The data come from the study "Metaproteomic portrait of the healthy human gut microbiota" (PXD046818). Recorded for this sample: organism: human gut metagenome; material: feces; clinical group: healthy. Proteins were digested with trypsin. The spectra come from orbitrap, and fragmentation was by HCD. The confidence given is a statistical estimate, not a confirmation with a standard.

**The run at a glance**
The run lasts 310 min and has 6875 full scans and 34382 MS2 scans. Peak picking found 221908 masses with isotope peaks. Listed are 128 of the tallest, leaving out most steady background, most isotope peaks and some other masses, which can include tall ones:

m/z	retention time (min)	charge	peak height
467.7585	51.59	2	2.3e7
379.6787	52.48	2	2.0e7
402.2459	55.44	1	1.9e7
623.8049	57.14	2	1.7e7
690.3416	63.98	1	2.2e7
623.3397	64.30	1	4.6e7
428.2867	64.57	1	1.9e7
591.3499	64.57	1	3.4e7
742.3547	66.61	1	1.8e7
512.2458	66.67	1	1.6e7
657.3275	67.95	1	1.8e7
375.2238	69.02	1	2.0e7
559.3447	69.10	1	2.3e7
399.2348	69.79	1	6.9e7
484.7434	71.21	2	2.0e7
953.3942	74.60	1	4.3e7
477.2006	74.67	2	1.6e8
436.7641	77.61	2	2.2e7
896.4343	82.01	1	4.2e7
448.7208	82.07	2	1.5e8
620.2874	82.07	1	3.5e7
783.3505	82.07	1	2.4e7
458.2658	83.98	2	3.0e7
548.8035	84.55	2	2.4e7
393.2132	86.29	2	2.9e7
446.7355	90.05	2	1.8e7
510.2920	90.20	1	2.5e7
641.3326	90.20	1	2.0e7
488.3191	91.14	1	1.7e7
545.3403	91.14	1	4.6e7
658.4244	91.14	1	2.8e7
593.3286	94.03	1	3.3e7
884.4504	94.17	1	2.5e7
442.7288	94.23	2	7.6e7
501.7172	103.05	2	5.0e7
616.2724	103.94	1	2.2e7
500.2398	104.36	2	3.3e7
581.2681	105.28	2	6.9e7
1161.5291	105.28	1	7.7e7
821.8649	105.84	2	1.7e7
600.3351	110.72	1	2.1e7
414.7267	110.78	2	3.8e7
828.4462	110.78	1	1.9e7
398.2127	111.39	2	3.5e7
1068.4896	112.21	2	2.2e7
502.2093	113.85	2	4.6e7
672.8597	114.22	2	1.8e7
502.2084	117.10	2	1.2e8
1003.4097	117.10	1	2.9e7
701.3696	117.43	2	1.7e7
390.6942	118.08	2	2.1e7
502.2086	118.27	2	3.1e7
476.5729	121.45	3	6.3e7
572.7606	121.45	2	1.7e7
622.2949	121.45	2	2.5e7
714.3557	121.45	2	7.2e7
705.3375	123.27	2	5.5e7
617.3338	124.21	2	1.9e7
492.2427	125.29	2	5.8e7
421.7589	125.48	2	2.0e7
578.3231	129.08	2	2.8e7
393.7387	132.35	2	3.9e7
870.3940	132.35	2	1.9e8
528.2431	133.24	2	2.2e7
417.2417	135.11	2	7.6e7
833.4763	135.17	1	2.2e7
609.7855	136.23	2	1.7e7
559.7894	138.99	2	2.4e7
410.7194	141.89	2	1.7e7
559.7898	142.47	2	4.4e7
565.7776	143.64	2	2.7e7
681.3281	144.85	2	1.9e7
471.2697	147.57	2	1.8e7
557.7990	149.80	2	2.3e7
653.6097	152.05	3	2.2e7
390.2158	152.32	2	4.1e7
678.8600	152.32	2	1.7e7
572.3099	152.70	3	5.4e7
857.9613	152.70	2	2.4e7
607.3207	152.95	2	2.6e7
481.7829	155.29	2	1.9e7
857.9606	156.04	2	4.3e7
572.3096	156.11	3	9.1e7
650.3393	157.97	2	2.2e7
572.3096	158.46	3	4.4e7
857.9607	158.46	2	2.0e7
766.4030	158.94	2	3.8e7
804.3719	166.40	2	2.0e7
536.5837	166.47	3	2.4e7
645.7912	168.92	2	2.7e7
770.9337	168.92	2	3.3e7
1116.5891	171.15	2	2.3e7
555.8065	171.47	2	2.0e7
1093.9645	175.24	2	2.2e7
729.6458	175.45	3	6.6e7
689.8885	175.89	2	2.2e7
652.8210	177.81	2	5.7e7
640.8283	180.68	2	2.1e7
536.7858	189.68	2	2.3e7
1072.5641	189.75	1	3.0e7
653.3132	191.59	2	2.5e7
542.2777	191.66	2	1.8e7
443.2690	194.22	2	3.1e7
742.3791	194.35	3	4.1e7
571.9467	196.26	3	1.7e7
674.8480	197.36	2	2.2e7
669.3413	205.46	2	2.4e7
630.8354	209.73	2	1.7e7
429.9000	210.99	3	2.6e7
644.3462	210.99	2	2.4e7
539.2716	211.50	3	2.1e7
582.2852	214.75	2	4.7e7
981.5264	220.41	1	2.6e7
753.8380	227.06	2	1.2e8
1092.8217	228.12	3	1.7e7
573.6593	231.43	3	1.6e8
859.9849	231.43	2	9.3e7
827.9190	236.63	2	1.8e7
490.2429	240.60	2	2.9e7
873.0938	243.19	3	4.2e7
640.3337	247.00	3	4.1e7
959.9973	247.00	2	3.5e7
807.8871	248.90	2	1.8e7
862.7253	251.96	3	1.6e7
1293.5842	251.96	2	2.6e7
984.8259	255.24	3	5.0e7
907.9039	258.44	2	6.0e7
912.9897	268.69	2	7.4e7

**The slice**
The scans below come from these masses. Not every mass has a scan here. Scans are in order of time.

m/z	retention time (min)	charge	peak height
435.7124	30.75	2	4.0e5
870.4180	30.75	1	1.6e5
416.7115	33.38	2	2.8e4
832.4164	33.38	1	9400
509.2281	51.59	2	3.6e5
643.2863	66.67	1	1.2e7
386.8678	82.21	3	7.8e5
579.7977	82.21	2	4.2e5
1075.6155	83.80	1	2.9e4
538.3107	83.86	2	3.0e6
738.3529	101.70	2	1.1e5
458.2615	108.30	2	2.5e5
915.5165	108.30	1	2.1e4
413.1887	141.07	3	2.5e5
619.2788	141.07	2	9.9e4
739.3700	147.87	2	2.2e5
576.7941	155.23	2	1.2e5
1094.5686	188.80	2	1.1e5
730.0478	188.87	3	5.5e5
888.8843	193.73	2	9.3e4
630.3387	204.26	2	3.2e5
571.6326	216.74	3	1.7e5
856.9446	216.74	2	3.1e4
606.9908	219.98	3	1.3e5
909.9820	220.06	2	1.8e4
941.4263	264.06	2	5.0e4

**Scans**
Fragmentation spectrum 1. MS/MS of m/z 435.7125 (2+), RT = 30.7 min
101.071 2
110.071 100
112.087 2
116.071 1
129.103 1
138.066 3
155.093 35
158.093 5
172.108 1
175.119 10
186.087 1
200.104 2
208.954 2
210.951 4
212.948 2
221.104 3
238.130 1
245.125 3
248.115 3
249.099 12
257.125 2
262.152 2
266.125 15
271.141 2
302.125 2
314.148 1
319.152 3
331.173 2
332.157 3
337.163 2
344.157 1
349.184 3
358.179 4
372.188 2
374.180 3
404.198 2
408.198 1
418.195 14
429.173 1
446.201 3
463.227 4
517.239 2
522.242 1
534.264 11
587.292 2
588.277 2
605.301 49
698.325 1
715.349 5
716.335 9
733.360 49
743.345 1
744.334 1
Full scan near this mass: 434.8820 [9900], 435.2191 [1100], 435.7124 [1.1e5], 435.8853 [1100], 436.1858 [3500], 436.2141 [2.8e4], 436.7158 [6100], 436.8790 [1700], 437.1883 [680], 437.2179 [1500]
Top hit: HQAANSSR
ID confidence: secure
Peak annotations:
y1: 175.119
y2: 262.152
y3: 349.184
y4: 463.227
y5: 534.264
y6: 605.301
y7: 733.360
b2: 266.125
b3: 337.163
b4: 408.198
b5: 522.242
y1-NH3: 158.093
y2-NH3: 245.125
y3-H2O: 331.173
y3-NH3: 332.157
y4-NH3: 446.201
y5-NH3: 517.239
y6-H2O: 587.292
y6-NH3: 588.277
y7-H2O: 715.349
y7-NH3: 716.335
y7-H2O++: 358.179
b2-H2O: 248.115
b2-NH3: 249.099
b3-H2O: 319.152
a2: 238.130
int. QA-CO: 172.108
int. AN: 186.087
int. QA: 200.104
int. AAN: 257.125
int. QAA: 271.141
int. AANS: 344.157
imm(Q): 101.071
imm(H): 110.071
imm(R-NH3): 112.087

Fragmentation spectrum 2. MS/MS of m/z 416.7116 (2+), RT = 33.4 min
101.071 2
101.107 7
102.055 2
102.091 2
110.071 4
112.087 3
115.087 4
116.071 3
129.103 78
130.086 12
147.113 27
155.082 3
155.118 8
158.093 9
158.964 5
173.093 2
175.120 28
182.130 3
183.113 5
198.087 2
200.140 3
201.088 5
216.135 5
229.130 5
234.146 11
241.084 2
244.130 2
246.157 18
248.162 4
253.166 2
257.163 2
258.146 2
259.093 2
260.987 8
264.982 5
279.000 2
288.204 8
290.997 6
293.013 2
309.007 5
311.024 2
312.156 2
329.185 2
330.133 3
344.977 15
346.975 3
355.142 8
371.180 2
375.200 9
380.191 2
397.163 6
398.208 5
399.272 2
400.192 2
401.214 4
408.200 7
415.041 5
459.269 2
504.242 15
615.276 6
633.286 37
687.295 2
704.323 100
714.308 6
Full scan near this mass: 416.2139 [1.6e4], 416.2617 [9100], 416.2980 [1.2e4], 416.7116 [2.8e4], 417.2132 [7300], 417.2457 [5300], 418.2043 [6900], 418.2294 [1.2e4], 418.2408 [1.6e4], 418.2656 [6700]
Top hit: KAEEEAR
ID confidence: secure
Peak annotations:
y1: 175.120
y2: 246.157
y3: 375.200
y4: 504.242
y5: 633.286
y6: 704.323
b2: 200.140
b3: 329.185
y1-NH3: 158.093
y2-NH3: 229.130
y5-H2O: 615.276
y6-NH3: 687.295
b2-H2O: 182.130
b2-NH3: 183.113
b3-NH3: 312.156
a1: 101.107
precursor-NH3++: 408.200
int. AE-CO: 173.093
int. AE: 201.088
int. EE-H2O: 241.084
int. EE: 259.093
int. AEE: 330.133
imm(E): 102.055
imm(R-NH3): 112.087

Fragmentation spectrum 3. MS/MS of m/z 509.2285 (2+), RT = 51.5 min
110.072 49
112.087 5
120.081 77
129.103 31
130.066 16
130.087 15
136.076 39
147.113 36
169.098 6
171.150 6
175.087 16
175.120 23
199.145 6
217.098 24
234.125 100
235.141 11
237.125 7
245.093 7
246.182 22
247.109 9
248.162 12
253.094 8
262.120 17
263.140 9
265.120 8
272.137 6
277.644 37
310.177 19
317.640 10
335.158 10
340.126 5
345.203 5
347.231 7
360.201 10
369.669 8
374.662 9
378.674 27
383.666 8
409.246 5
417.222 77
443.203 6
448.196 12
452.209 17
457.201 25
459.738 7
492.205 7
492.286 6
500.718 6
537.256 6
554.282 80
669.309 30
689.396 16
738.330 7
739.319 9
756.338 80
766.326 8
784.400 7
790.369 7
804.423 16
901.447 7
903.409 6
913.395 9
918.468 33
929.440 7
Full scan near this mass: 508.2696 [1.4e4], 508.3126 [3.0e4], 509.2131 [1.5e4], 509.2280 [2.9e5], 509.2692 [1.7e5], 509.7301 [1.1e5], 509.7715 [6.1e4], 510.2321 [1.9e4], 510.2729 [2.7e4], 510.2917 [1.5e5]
Top hit: NFSDHGANR
ID confidence: secure
Peak annotations:
y1: 175.120
y3: 360.201
y4: 417.222
y5: 554.282
y5++: 277.644
y6: 669.309
y6++: 335.158
y7: 756.338
y7++: 378.674
y8: 903.409
y8++: 452.209
b2: 262.120
y2-NH3: 272.137
y5-NH3: 537.256
y7-H2O: 738.330
y7-NH3: 739.319
y7-H2O++: 369.669
y8-H2O++: 443.203
b2-NH3: 245.093
a2: 234.125
precursor-NH3++: 500.718
int. DH: 253.094
int. SDH: 340.126
imm(H): 110.072
imm(R-NH3): 112.087
imm(F): 120.081

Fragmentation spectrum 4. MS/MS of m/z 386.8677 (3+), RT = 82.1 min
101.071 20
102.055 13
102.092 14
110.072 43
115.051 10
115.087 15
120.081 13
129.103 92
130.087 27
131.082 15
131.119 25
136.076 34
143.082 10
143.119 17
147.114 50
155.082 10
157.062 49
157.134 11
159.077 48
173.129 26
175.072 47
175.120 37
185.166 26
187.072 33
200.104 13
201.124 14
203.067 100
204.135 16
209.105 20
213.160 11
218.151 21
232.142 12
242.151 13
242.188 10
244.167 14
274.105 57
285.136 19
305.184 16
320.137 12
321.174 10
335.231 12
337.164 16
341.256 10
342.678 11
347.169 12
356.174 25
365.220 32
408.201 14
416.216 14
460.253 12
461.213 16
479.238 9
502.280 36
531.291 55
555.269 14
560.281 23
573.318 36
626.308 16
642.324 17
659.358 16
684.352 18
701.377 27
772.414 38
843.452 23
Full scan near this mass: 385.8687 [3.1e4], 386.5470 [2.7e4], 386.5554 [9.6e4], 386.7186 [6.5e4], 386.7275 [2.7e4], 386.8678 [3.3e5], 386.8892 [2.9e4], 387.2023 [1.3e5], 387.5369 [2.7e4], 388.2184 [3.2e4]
Top hit: ISDAAQAHFAK
ID confidence: secure
Peak annotations:
y1: 147.114
y2: 218.151
y3: 365.220
y4: 502.280
y5: 573.318
y6: 701.377
y7: 772.414
y8: 843.452
b2: 201.124
y1-H2O: 129.103
y1-NH3: 130.087
y6-NH3: 684.352
y6-NH3++: 342.678
a2: 173.129
int. SDA: 274.105
int. QAH: 337.164
int. AHF: 356.174
int. AQAH: 408.201
imm(Q): 101.071
imm(H): 110.072
imm(F): 120.081

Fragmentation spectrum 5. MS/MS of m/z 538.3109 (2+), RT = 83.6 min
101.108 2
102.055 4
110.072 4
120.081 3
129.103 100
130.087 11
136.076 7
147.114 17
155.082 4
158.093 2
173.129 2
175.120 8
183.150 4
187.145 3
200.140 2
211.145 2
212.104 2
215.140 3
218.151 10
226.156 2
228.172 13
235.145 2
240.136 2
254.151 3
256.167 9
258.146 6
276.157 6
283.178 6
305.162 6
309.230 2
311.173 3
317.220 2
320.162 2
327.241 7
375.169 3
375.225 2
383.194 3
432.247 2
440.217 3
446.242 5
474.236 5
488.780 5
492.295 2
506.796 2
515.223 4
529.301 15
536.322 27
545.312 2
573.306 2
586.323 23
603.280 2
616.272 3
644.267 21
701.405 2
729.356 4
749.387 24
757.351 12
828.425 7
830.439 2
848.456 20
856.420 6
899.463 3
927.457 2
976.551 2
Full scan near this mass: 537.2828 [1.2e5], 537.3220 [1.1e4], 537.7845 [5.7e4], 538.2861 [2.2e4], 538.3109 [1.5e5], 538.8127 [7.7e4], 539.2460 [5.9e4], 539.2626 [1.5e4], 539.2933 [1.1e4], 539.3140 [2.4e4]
Top hit: VKVYGPGVEK
ID confidence: secure
Peak annotations:
y1: 147.114
y2: 276.157
y3: 375.225
y4: 432.247
y5: 529.301
y6: 586.323
y7: 749.387
y8: 848.456
y9: 976.551
y9++: 488.780
b2: 228.172
b3: 327.241
b7: 701.405
y1-H2O: 129.103
y1-NH3: 130.087
y2-H2O: 258.146
y8-H2O: 830.439
b2-NH3: 211.145
b3-H2O: 309.230
int. GPG: 212.104
int. PGV: 254.151
int. GPGV: 311.173
int. VYG: 320.162
int. YGPG: 375.169
int. PGVE: 383.194
imm(K): 101.108
imm(E): 102.055
imm(Y): 136.076

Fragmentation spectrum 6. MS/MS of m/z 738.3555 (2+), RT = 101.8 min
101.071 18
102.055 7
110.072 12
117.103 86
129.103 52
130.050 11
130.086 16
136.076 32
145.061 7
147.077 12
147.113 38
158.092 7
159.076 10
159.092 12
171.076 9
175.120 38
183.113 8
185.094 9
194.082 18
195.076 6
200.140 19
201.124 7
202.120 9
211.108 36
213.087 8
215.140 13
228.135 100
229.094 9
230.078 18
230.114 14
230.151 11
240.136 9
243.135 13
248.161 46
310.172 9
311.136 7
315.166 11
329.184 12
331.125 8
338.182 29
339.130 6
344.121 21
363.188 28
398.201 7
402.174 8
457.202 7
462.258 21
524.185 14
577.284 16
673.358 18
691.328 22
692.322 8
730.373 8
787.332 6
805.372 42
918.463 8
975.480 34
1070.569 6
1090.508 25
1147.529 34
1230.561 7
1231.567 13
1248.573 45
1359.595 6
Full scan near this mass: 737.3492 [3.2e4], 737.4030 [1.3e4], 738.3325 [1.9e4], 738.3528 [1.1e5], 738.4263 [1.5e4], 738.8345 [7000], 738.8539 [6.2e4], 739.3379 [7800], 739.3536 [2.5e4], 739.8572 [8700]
Top hit: VQTGDGINNDVDTK
ID confidence: secure
Peak annotations:
y1: 147.113
y2: 248.161
y3: 363.188
y4: 462.258
y5: 577.284
y6: 691.328
y7: 805.372
y8: 918.463
y9: 975.480
y10: 1090.508
y11: 1147.529
y12: 1248.573
b2: 228.135
b3: 329.184
y1-H2O: 129.103
y1-NH3: 130.086
y2-H2O: 230.151
y12-H2O: 1230.561
y13-NH3: 1359.595
b2-NH3: 211.108
a2: 200.140
int. TG: 159.076
int. QT-CO: 202.120
int. NN: 229.094
int. ND: 230.078
int. QT: 230.114
int. TGDG: 331.125
int. NND: 344.121
int. INND: 457.202
imm(Q): 101.071

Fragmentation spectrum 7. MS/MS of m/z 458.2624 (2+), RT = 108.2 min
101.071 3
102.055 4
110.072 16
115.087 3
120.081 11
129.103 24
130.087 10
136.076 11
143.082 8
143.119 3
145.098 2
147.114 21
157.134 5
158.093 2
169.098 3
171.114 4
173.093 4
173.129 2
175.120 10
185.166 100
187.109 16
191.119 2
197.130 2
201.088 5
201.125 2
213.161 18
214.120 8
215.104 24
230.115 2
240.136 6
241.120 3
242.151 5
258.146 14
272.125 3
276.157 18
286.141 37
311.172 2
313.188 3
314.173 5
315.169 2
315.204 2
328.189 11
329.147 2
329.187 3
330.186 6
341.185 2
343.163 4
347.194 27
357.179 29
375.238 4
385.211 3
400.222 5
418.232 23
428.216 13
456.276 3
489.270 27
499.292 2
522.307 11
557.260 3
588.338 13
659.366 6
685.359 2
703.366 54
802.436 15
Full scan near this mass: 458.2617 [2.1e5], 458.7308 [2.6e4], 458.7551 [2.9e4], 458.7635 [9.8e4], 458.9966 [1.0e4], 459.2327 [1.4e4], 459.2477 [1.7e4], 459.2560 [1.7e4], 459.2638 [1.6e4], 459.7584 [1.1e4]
Top hit: LVDVAAAEK
ID confidence: secure
Peak annotations:
y1: 147.114
y2: 276.157
y3: 347.194
y4: 418.232
y5: 489.270
y6: 588.338
y7: 703.366
y8: 802.436
b2: 213.161
b3: 328.189
y1-H2O: 129.103
y1-NH3: 130.087
y2-H2O: 258.146
y3-H2O: 329.187
y4-H2O: 400.222
y7-H2O: 685.359
a2: 185.166
int. AA-CO: 115.087
int. AA: 143.082
int. VA-CO: 143.119
int. VA: 171.114
int. AE-CO: 173.093
int. VD-CO: 187.109
int. AE: 201.088
int. AAA: 214.120
int. VD: 215.104
int. VAA: 242.151
int. AAE: 272.125
int. DVA: 286.141
int. VAAA: 313.188
int. VDV: 314.173
int. AAAE: 343.163
int. DVAA: 357.179
int. VDVA: 385.211
imm(E): 102.055

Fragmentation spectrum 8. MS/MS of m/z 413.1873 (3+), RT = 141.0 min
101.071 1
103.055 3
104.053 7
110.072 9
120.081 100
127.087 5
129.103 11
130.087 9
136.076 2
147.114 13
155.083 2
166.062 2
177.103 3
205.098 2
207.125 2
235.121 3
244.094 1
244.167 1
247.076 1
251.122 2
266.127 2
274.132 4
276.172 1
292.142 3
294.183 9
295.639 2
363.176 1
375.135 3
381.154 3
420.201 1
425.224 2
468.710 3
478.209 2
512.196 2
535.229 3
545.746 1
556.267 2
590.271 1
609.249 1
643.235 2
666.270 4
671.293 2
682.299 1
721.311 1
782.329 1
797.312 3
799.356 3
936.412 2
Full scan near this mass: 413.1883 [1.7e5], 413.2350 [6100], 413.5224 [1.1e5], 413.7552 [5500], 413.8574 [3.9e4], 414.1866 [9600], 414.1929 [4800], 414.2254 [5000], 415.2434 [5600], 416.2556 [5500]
Top hit: FGPHQDMMFK
ID confidence: secure
Peak annotations:
y1: 147.114
y2: 294.183
y3: 425.224
y4: 556.267
y5: 671.293
y6: 799.356
y7: 936.412
y7++: 468.710
y9++: 545.746
b2: 205.098
b6: 682.299
y1-H2O: 129.103
y1-NH3: 130.087
y2-H2O: 276.172
y6-NH3: 782.329
a2: 177.103
int. GP-CO: 127.087
int. GP: 155.083
int. PH-CO: 207.125
int. PH: 235.121
int. QD: 244.094
int. DM: 247.076
int. HQ: 266.127
int. GPH: 292.142
int. QDM: 375.135
int. HQD: 381.154
int. GPHQ: 420.201
int. PHQD: 478.209
int. HQDM: 512.196
int. PHQDM: 609.249
imm(Q): 101.071
imm(M): 104.053
imm(H): 110.072
imm(F): 120.081

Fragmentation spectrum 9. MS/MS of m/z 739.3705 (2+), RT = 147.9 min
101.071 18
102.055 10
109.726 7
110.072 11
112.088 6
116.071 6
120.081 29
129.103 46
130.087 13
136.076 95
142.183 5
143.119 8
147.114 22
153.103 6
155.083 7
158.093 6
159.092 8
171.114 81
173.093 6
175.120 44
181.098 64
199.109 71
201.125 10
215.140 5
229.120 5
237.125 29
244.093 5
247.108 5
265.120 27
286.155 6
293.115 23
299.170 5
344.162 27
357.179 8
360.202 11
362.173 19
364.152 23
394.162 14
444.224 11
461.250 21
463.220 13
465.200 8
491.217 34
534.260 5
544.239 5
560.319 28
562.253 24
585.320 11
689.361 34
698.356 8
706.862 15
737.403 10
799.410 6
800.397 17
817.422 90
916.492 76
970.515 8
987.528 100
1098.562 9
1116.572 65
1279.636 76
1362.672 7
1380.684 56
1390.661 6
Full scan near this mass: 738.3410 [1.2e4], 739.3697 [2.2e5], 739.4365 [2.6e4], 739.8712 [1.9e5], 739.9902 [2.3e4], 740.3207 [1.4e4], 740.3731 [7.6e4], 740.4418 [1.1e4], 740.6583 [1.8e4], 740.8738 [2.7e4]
Top hit: PTYEAVQEVTGQR
ID confidence: secure
Peak annotations:
y1: 175.120
y3: 360.202
y4: 461.250
y5: 560.319
y6: 689.361
y7: 817.422
y8: 916.492
y9: 987.528
y10: 1116.572
y11: 1279.636
y12: 1380.684
b2: 199.109
b3: 362.173
b4: 491.217
b5: 562.253
y1-NH3: 158.093
y2-NH3: 286.155
y4-NH3: 444.224
y7-H2O: 799.410
y7-NH3: 800.397
y10-H2O: 1098.562
y12-H2O: 1362.672
b2-H2O: 181.098
b3-H2O: 344.162
b5-H2O: 544.239
a2: 171.114
a4: 463.220
a5: 534.260
int. VT: 201.125
int. EV: 229.120
int. TY-CO: 237.125
int. TY-H2O: 247.108
int. TY: 265.120
int. YE: 293.115
int. VQE: 357.179
int. YEA: 364.152
int. TYE: 394.162
int. TYEA: 465.200
imm(Q): 101.071
imm(E): 102.055
imm(R-NH3): 112.088
imm(Y): 136.076

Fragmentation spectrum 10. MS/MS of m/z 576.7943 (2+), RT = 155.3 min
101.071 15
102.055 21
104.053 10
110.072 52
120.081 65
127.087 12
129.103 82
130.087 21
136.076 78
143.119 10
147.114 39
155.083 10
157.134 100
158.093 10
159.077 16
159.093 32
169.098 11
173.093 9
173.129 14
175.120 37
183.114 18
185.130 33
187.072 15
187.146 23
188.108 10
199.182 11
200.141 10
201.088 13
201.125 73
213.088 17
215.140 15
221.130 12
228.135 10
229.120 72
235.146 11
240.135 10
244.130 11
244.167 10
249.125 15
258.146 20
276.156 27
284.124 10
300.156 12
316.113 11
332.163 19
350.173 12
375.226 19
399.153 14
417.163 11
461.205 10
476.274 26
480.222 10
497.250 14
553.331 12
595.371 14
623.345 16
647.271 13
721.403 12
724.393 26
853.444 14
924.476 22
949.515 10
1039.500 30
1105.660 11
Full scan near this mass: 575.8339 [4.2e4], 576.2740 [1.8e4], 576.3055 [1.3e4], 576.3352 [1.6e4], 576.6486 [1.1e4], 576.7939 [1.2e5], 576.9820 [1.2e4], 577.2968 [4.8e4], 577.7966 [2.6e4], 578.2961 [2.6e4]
Top hit: IDAETFTVEK
ID confidence: secure
Peak annotations:
y1: 147.114
y2: 276.156
y3: 375.226
y4: 476.274
y5: 623.345
y6: 724.393
y7: 853.444
y8: 924.476
y9: 1039.500
b2: 229.120
b3: 300.156
y1-H2O: 129.103
y1-NH3: 130.087
y2-H2O: 258.146
a2: 201.125
int. DAE: 316.113
int. TFT-H2O: 332.163
int. TFT: 350.173
int. DAET: 417.163
imm(E): 102.055
imm(F): 120.081

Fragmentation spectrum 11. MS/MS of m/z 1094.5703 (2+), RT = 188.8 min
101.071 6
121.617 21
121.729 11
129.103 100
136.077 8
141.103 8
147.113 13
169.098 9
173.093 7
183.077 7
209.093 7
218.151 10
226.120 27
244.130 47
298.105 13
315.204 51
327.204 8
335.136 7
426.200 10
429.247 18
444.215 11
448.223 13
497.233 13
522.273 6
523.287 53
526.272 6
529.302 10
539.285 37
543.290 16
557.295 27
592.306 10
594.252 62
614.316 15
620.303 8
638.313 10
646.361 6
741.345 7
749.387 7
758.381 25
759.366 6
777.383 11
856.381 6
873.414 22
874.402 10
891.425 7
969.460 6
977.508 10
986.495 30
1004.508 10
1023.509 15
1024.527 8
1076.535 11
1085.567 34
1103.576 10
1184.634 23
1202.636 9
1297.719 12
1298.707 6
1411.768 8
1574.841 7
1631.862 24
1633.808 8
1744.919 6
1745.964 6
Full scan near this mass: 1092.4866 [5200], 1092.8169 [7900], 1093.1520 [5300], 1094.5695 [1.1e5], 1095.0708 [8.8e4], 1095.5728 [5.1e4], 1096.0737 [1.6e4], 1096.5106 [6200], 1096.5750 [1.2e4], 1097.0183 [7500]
Top hit: EADKLGYNLVVLDSQNNPAK
ID confidence: secure
Peak annotations:
y1: 147.113
y2: 218.151
y3: 315.204
y4: 429.247
y5: 543.290
y7: 758.381
y8: 873.414
y9: 986.495
y10: 1085.567
y11: 1184.634
y12: 1297.719
y13: 1411.768
y14: 1574.841
y15: 1631.862
y16: 1744.919
b4: 444.215
b5: 557.295
b6: 614.316
b7: 777.383
b8: 891.425
b9: 1004.508
b10: 1103.576
b11: 1202.636
y1-H2O: 129.103
y8-NH3: 856.381
y9-NH3: 969.460
b2-H2O: 183.077
b3-H2O: 298.105
b4-H2O: 426.200
b5-H2O: 539.285
b7-H2O: 759.366
b8-NH3: 874.402
b12-NH3: 1298.707
a2: 173.093
a5: 529.302
a7: 749.387
int. PA-CO: 141.103
int. PA: 169.098
int. DK: 244.130
int. NLV: 327.204
int. GYN: 335.136
int. LGYN: 448.223
imm(Q): 101.071
imm(Y): 136.077

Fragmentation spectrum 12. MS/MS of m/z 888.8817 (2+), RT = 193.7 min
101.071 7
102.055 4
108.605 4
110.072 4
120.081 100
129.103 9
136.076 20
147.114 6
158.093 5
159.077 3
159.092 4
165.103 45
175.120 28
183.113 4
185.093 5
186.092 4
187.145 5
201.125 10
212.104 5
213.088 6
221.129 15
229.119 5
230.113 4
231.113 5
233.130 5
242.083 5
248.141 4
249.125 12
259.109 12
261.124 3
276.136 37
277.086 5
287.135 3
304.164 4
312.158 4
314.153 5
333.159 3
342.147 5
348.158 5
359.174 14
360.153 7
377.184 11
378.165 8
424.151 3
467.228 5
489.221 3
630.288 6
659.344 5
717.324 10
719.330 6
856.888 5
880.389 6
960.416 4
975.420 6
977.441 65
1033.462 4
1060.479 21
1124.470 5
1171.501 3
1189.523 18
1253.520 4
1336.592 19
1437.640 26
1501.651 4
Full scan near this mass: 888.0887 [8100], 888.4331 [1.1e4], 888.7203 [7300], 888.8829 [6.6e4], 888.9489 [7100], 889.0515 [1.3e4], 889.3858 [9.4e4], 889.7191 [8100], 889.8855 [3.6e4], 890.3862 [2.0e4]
Top hit: FQTFEM[+15.9949]PYSYYER
ID confidence: secure
Peak annotations:
y1: 175.120
y2: 304.164
y3: 467.228
y4: 630.288
y5: 717.324
y6: 880.389
y7: 977.441
y7++: 489.221
y8: 1124.470
y9: 1253.520
y11: 1501.651
b2: 276.136
b3: 377.184
y1-NH3: 158.093
y2-NH3: 287.135
y7-NH3: 960.416
y8-CH4SO: 1060.479
y9-CH4SO: 1189.523
y10-CH4SO: 1336.592
y11-CH4SO: 1437.640
b2-NH3: 259.109
b3-H2O: 359.174
b3-NH3: 360.153
a2: 248.141
precursor-CH4SO++: 856.888
int. QT-H2O: 212.104
int. TF-CO: 221.129
int. QT: 230.113
int. TF-H2O: 231.113
int. PY-CO: 233.130
int. TF: 249.125
int. PY: 261.124
int. EM[+15.9949]: 277.086
int. PYS: 348.158
int. TFE: 378.165
imm(Q): 101.071
imm(E): 102.055
imm(F): 120.081
imm(Y): 136.076

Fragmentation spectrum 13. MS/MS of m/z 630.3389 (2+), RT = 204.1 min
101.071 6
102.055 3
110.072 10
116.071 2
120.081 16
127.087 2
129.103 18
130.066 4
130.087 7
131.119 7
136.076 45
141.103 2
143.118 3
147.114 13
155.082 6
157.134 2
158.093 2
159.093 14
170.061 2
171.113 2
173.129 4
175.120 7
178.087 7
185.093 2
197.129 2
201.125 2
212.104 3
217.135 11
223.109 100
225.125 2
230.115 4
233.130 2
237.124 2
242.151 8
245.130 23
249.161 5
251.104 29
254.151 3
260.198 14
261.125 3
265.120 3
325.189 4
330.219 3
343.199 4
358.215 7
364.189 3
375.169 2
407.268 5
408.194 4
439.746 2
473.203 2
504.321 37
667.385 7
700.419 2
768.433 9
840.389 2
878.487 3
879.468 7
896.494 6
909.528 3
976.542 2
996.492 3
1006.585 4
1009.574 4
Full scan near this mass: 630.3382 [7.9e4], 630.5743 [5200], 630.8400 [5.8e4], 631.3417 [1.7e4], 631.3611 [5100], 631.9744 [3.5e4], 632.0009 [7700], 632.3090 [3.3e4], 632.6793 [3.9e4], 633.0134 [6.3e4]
Top hit: SYLQTYPFIK
ID confidence: secure
Peak annotations:
y1: 147.114
y2: 260.198
y3: 407.268
y4: 504.321
y5: 667.385
y6: 768.433
y7: 896.494
y8: 1009.574
b2: 251.104
b3: 364.189
y1-H2O: 129.103
y1-NH3: 130.087
y7-H2O: 878.487
y7-NH3: 879.468
y7-H2O++: 439.746
a2: 223.109
int. QT-H2O: 212.104
int. PF-CO: 217.135
int. QT: 230.115
int. YP-CO: 233.130
int. TY-CO: 237.124
int. LQ: 242.151
int. PF: 245.130
int. YP: 261.125
int. TY: 265.120
int. LQT-H2O: 325.189
int. LQT: 343.199
int. PFI: 358.215
int. YPF: 408.194
imm(Q): 101.071
imm(F): 120.081
imm(Y): 136.076

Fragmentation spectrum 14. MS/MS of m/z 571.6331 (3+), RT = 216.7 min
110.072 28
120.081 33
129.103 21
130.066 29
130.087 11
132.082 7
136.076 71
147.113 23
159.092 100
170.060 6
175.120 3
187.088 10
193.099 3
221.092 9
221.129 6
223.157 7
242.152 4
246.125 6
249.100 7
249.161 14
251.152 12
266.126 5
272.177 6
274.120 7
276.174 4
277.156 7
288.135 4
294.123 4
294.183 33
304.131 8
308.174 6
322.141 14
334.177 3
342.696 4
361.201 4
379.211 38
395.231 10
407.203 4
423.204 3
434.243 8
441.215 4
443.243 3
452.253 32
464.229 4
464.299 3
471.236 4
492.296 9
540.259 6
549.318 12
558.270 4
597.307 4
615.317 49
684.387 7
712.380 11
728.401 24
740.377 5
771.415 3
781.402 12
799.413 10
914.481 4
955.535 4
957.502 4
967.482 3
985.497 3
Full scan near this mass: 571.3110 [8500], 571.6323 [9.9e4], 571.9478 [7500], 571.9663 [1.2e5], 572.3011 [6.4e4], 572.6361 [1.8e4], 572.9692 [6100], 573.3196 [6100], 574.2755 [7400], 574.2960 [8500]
Top hit: IQHLGYSWLYGTFK
ID confidence: secure
Peak annotations:
y1: 147.113
y2: 294.183
y3: 395.231
y4: 452.253
y5: 615.317
y6: 728.401
y7: 914.481
b2: 242.152
b3: 379.211
b4: 492.296
b5: 549.318
b6: 712.380
b7: 799.413
b8: 985.497
y1-H2O: 129.103
y1-NH3: 130.087
y2-H2O: 276.174
y2-NH3: 277.156
y4-H2O: 434.243
y5-H2O: 597.307
b3-H2O: 361.201
b7-H2O: 781.402
b8-H2O: 967.482
a4: 464.299
a6: 684.387
a7: 771.415
a8: 957.502
int. GY-CO: 193.099
int. GY: 221.092
int. HL-CO: 223.157
int. SW-CO: 246.125
int. HL: 251.152
int. QH: 266.126
int. SW: 274.120
int. YGT-H2O: 304.131
int. HLG: 308.174
int. YGT: 322.141
int. LGY: 334.177
int. HLGY: 471.236
imm(H): 110.072
imm(F): 120.081
imm(Y): 136.076
imm(W): 159.092

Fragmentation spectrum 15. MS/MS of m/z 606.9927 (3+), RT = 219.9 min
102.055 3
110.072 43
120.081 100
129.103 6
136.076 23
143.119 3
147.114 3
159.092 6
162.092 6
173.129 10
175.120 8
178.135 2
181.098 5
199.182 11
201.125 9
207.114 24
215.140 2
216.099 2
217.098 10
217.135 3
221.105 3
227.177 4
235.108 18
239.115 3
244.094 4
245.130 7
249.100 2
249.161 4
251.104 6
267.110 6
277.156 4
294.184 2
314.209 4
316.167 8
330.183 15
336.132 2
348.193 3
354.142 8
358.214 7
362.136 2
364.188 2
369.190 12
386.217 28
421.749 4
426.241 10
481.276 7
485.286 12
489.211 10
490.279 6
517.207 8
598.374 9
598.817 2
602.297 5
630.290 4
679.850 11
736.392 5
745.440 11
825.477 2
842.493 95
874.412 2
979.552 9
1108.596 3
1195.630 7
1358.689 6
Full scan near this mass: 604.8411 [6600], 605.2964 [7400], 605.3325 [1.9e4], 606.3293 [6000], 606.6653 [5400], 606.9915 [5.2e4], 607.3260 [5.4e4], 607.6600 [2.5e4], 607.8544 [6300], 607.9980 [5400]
Top hit: FSLIYSEHPFIVPGGR
ID confidence: secure
Peak annotations:
y1: 175.120
y4: 386.217
y5: 485.286
y6: 598.374
y7: 745.440
y8: 842.493
y8++: 421.749
y9: 979.552
y9++: 490.279
y10: 1108.596
y11: 1195.630
y12: 1358.689
y12++: 679.850
y13++: 736.392
b2: 235.108
b3: 348.193
y4-NH3: 369.190
b2-H2O: 217.098
b3-H2O: 330.183
b10-H2O++: 602.297
a2: 207.114
int. SL-CO: 173.129
int. LI-CO: 199.182
int. SL: 201.125
int. PF-CO: 217.135
int. LI: 227.177
int. EH-CO: 239.115
int. PF: 245.130
int. EH-H2O: 249.100
int. IY-CO: 249.161
int. YS: 251.104
int. EH: 267.110
int. IY: 277.156
int. SLI: 314.209
int. SEH-H2O: 336.132
int. SEH: 354.142
int. PFI: 358.214
int. IYS: 364.188
int. YSEH: 517.207
imm(E): 102.055
imm(H): 110.072
imm(F): 120.081
imm(Y): 136.076

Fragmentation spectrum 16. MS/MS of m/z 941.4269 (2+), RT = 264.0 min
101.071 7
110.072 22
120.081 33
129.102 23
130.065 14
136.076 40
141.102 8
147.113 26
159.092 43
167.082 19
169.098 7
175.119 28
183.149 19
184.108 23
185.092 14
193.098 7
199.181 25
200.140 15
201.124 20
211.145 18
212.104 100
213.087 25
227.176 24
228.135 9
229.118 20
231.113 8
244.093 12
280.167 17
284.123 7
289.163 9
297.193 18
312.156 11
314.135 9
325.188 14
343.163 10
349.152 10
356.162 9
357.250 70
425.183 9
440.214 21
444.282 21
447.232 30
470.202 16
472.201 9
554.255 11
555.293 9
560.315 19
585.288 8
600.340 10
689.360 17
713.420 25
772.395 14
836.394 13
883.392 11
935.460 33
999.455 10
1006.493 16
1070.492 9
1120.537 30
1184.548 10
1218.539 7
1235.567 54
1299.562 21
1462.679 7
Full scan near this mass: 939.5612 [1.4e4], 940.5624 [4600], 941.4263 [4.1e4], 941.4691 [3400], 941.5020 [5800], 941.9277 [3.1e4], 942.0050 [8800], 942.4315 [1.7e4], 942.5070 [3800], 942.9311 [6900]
Top hit: [-17.0265]-QFPNIDNAYM[+15.9949]ELGTNR
ID confidence: secure
Peak annotations:
y1: 175.119
y2: 289.163
y4: 447.232
y5: 560.315
y6: 689.360
y7: 836.394
y8: 999.455
y9: 1070.492
y10: 1184.548
y11: 1299.562
b3: 356.162
b4: 470.202
b8: 883.392
y7-CH4SO: 772.395
y8-CH4SO: 935.460
y9-CH4SO: 1006.493
y10-CH4SO: 1120.537
y11-CH4SO: 1235.567
a2: 231.113
int. PNI: 325.188
int. NID: 343.163
int. NAY: 349.152
int. PNID: 440.214
int. PNIDN: 554.255
imm(Q): 101.071
imm(F): 120.081
imm(Y): 136.076

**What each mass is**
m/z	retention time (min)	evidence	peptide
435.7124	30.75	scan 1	HQAANSSR
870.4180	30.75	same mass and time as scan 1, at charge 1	HQAANSSR
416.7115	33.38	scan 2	KAEEEAR
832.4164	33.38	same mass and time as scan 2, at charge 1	KAEEEAR
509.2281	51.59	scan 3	NFSDHGANR
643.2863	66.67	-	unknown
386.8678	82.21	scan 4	ISDAAQAHFAK
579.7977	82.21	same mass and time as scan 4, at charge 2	ISDAAQAHFAK
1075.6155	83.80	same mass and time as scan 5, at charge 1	VKVYGPGVEK
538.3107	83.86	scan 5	VKVYGPGVEK
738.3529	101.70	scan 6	VQTGDGINNDVDTK
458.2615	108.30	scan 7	LVDVAAAEK
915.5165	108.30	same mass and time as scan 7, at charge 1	LVDVAAAEK
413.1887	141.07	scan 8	FGPHQDMMFK
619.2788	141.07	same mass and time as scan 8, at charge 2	FGPHQDMMFK
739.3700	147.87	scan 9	PTYEAVQEVTGQR
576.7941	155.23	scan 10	IDAETFTVEK
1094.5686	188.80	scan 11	EADKLGYNLVVLDSQNNPAK
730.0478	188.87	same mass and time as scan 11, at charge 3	EADKLGYNLVVLDSQNNPAK
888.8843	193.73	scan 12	FQTFEM[+15.9949]PYSYYER
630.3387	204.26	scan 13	SYLQTYPFIK
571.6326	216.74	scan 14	IQHLGYSWLYGTFK
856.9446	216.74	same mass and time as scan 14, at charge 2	IQHLGYSWLYGTFK
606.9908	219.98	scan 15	FSLIYSEHPFIVPGGR
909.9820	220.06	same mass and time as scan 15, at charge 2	FSLIYSEHPFIVPGGR
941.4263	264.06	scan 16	[-17.0265]-QFPNIDNAYM[+15.9949]ELGTNR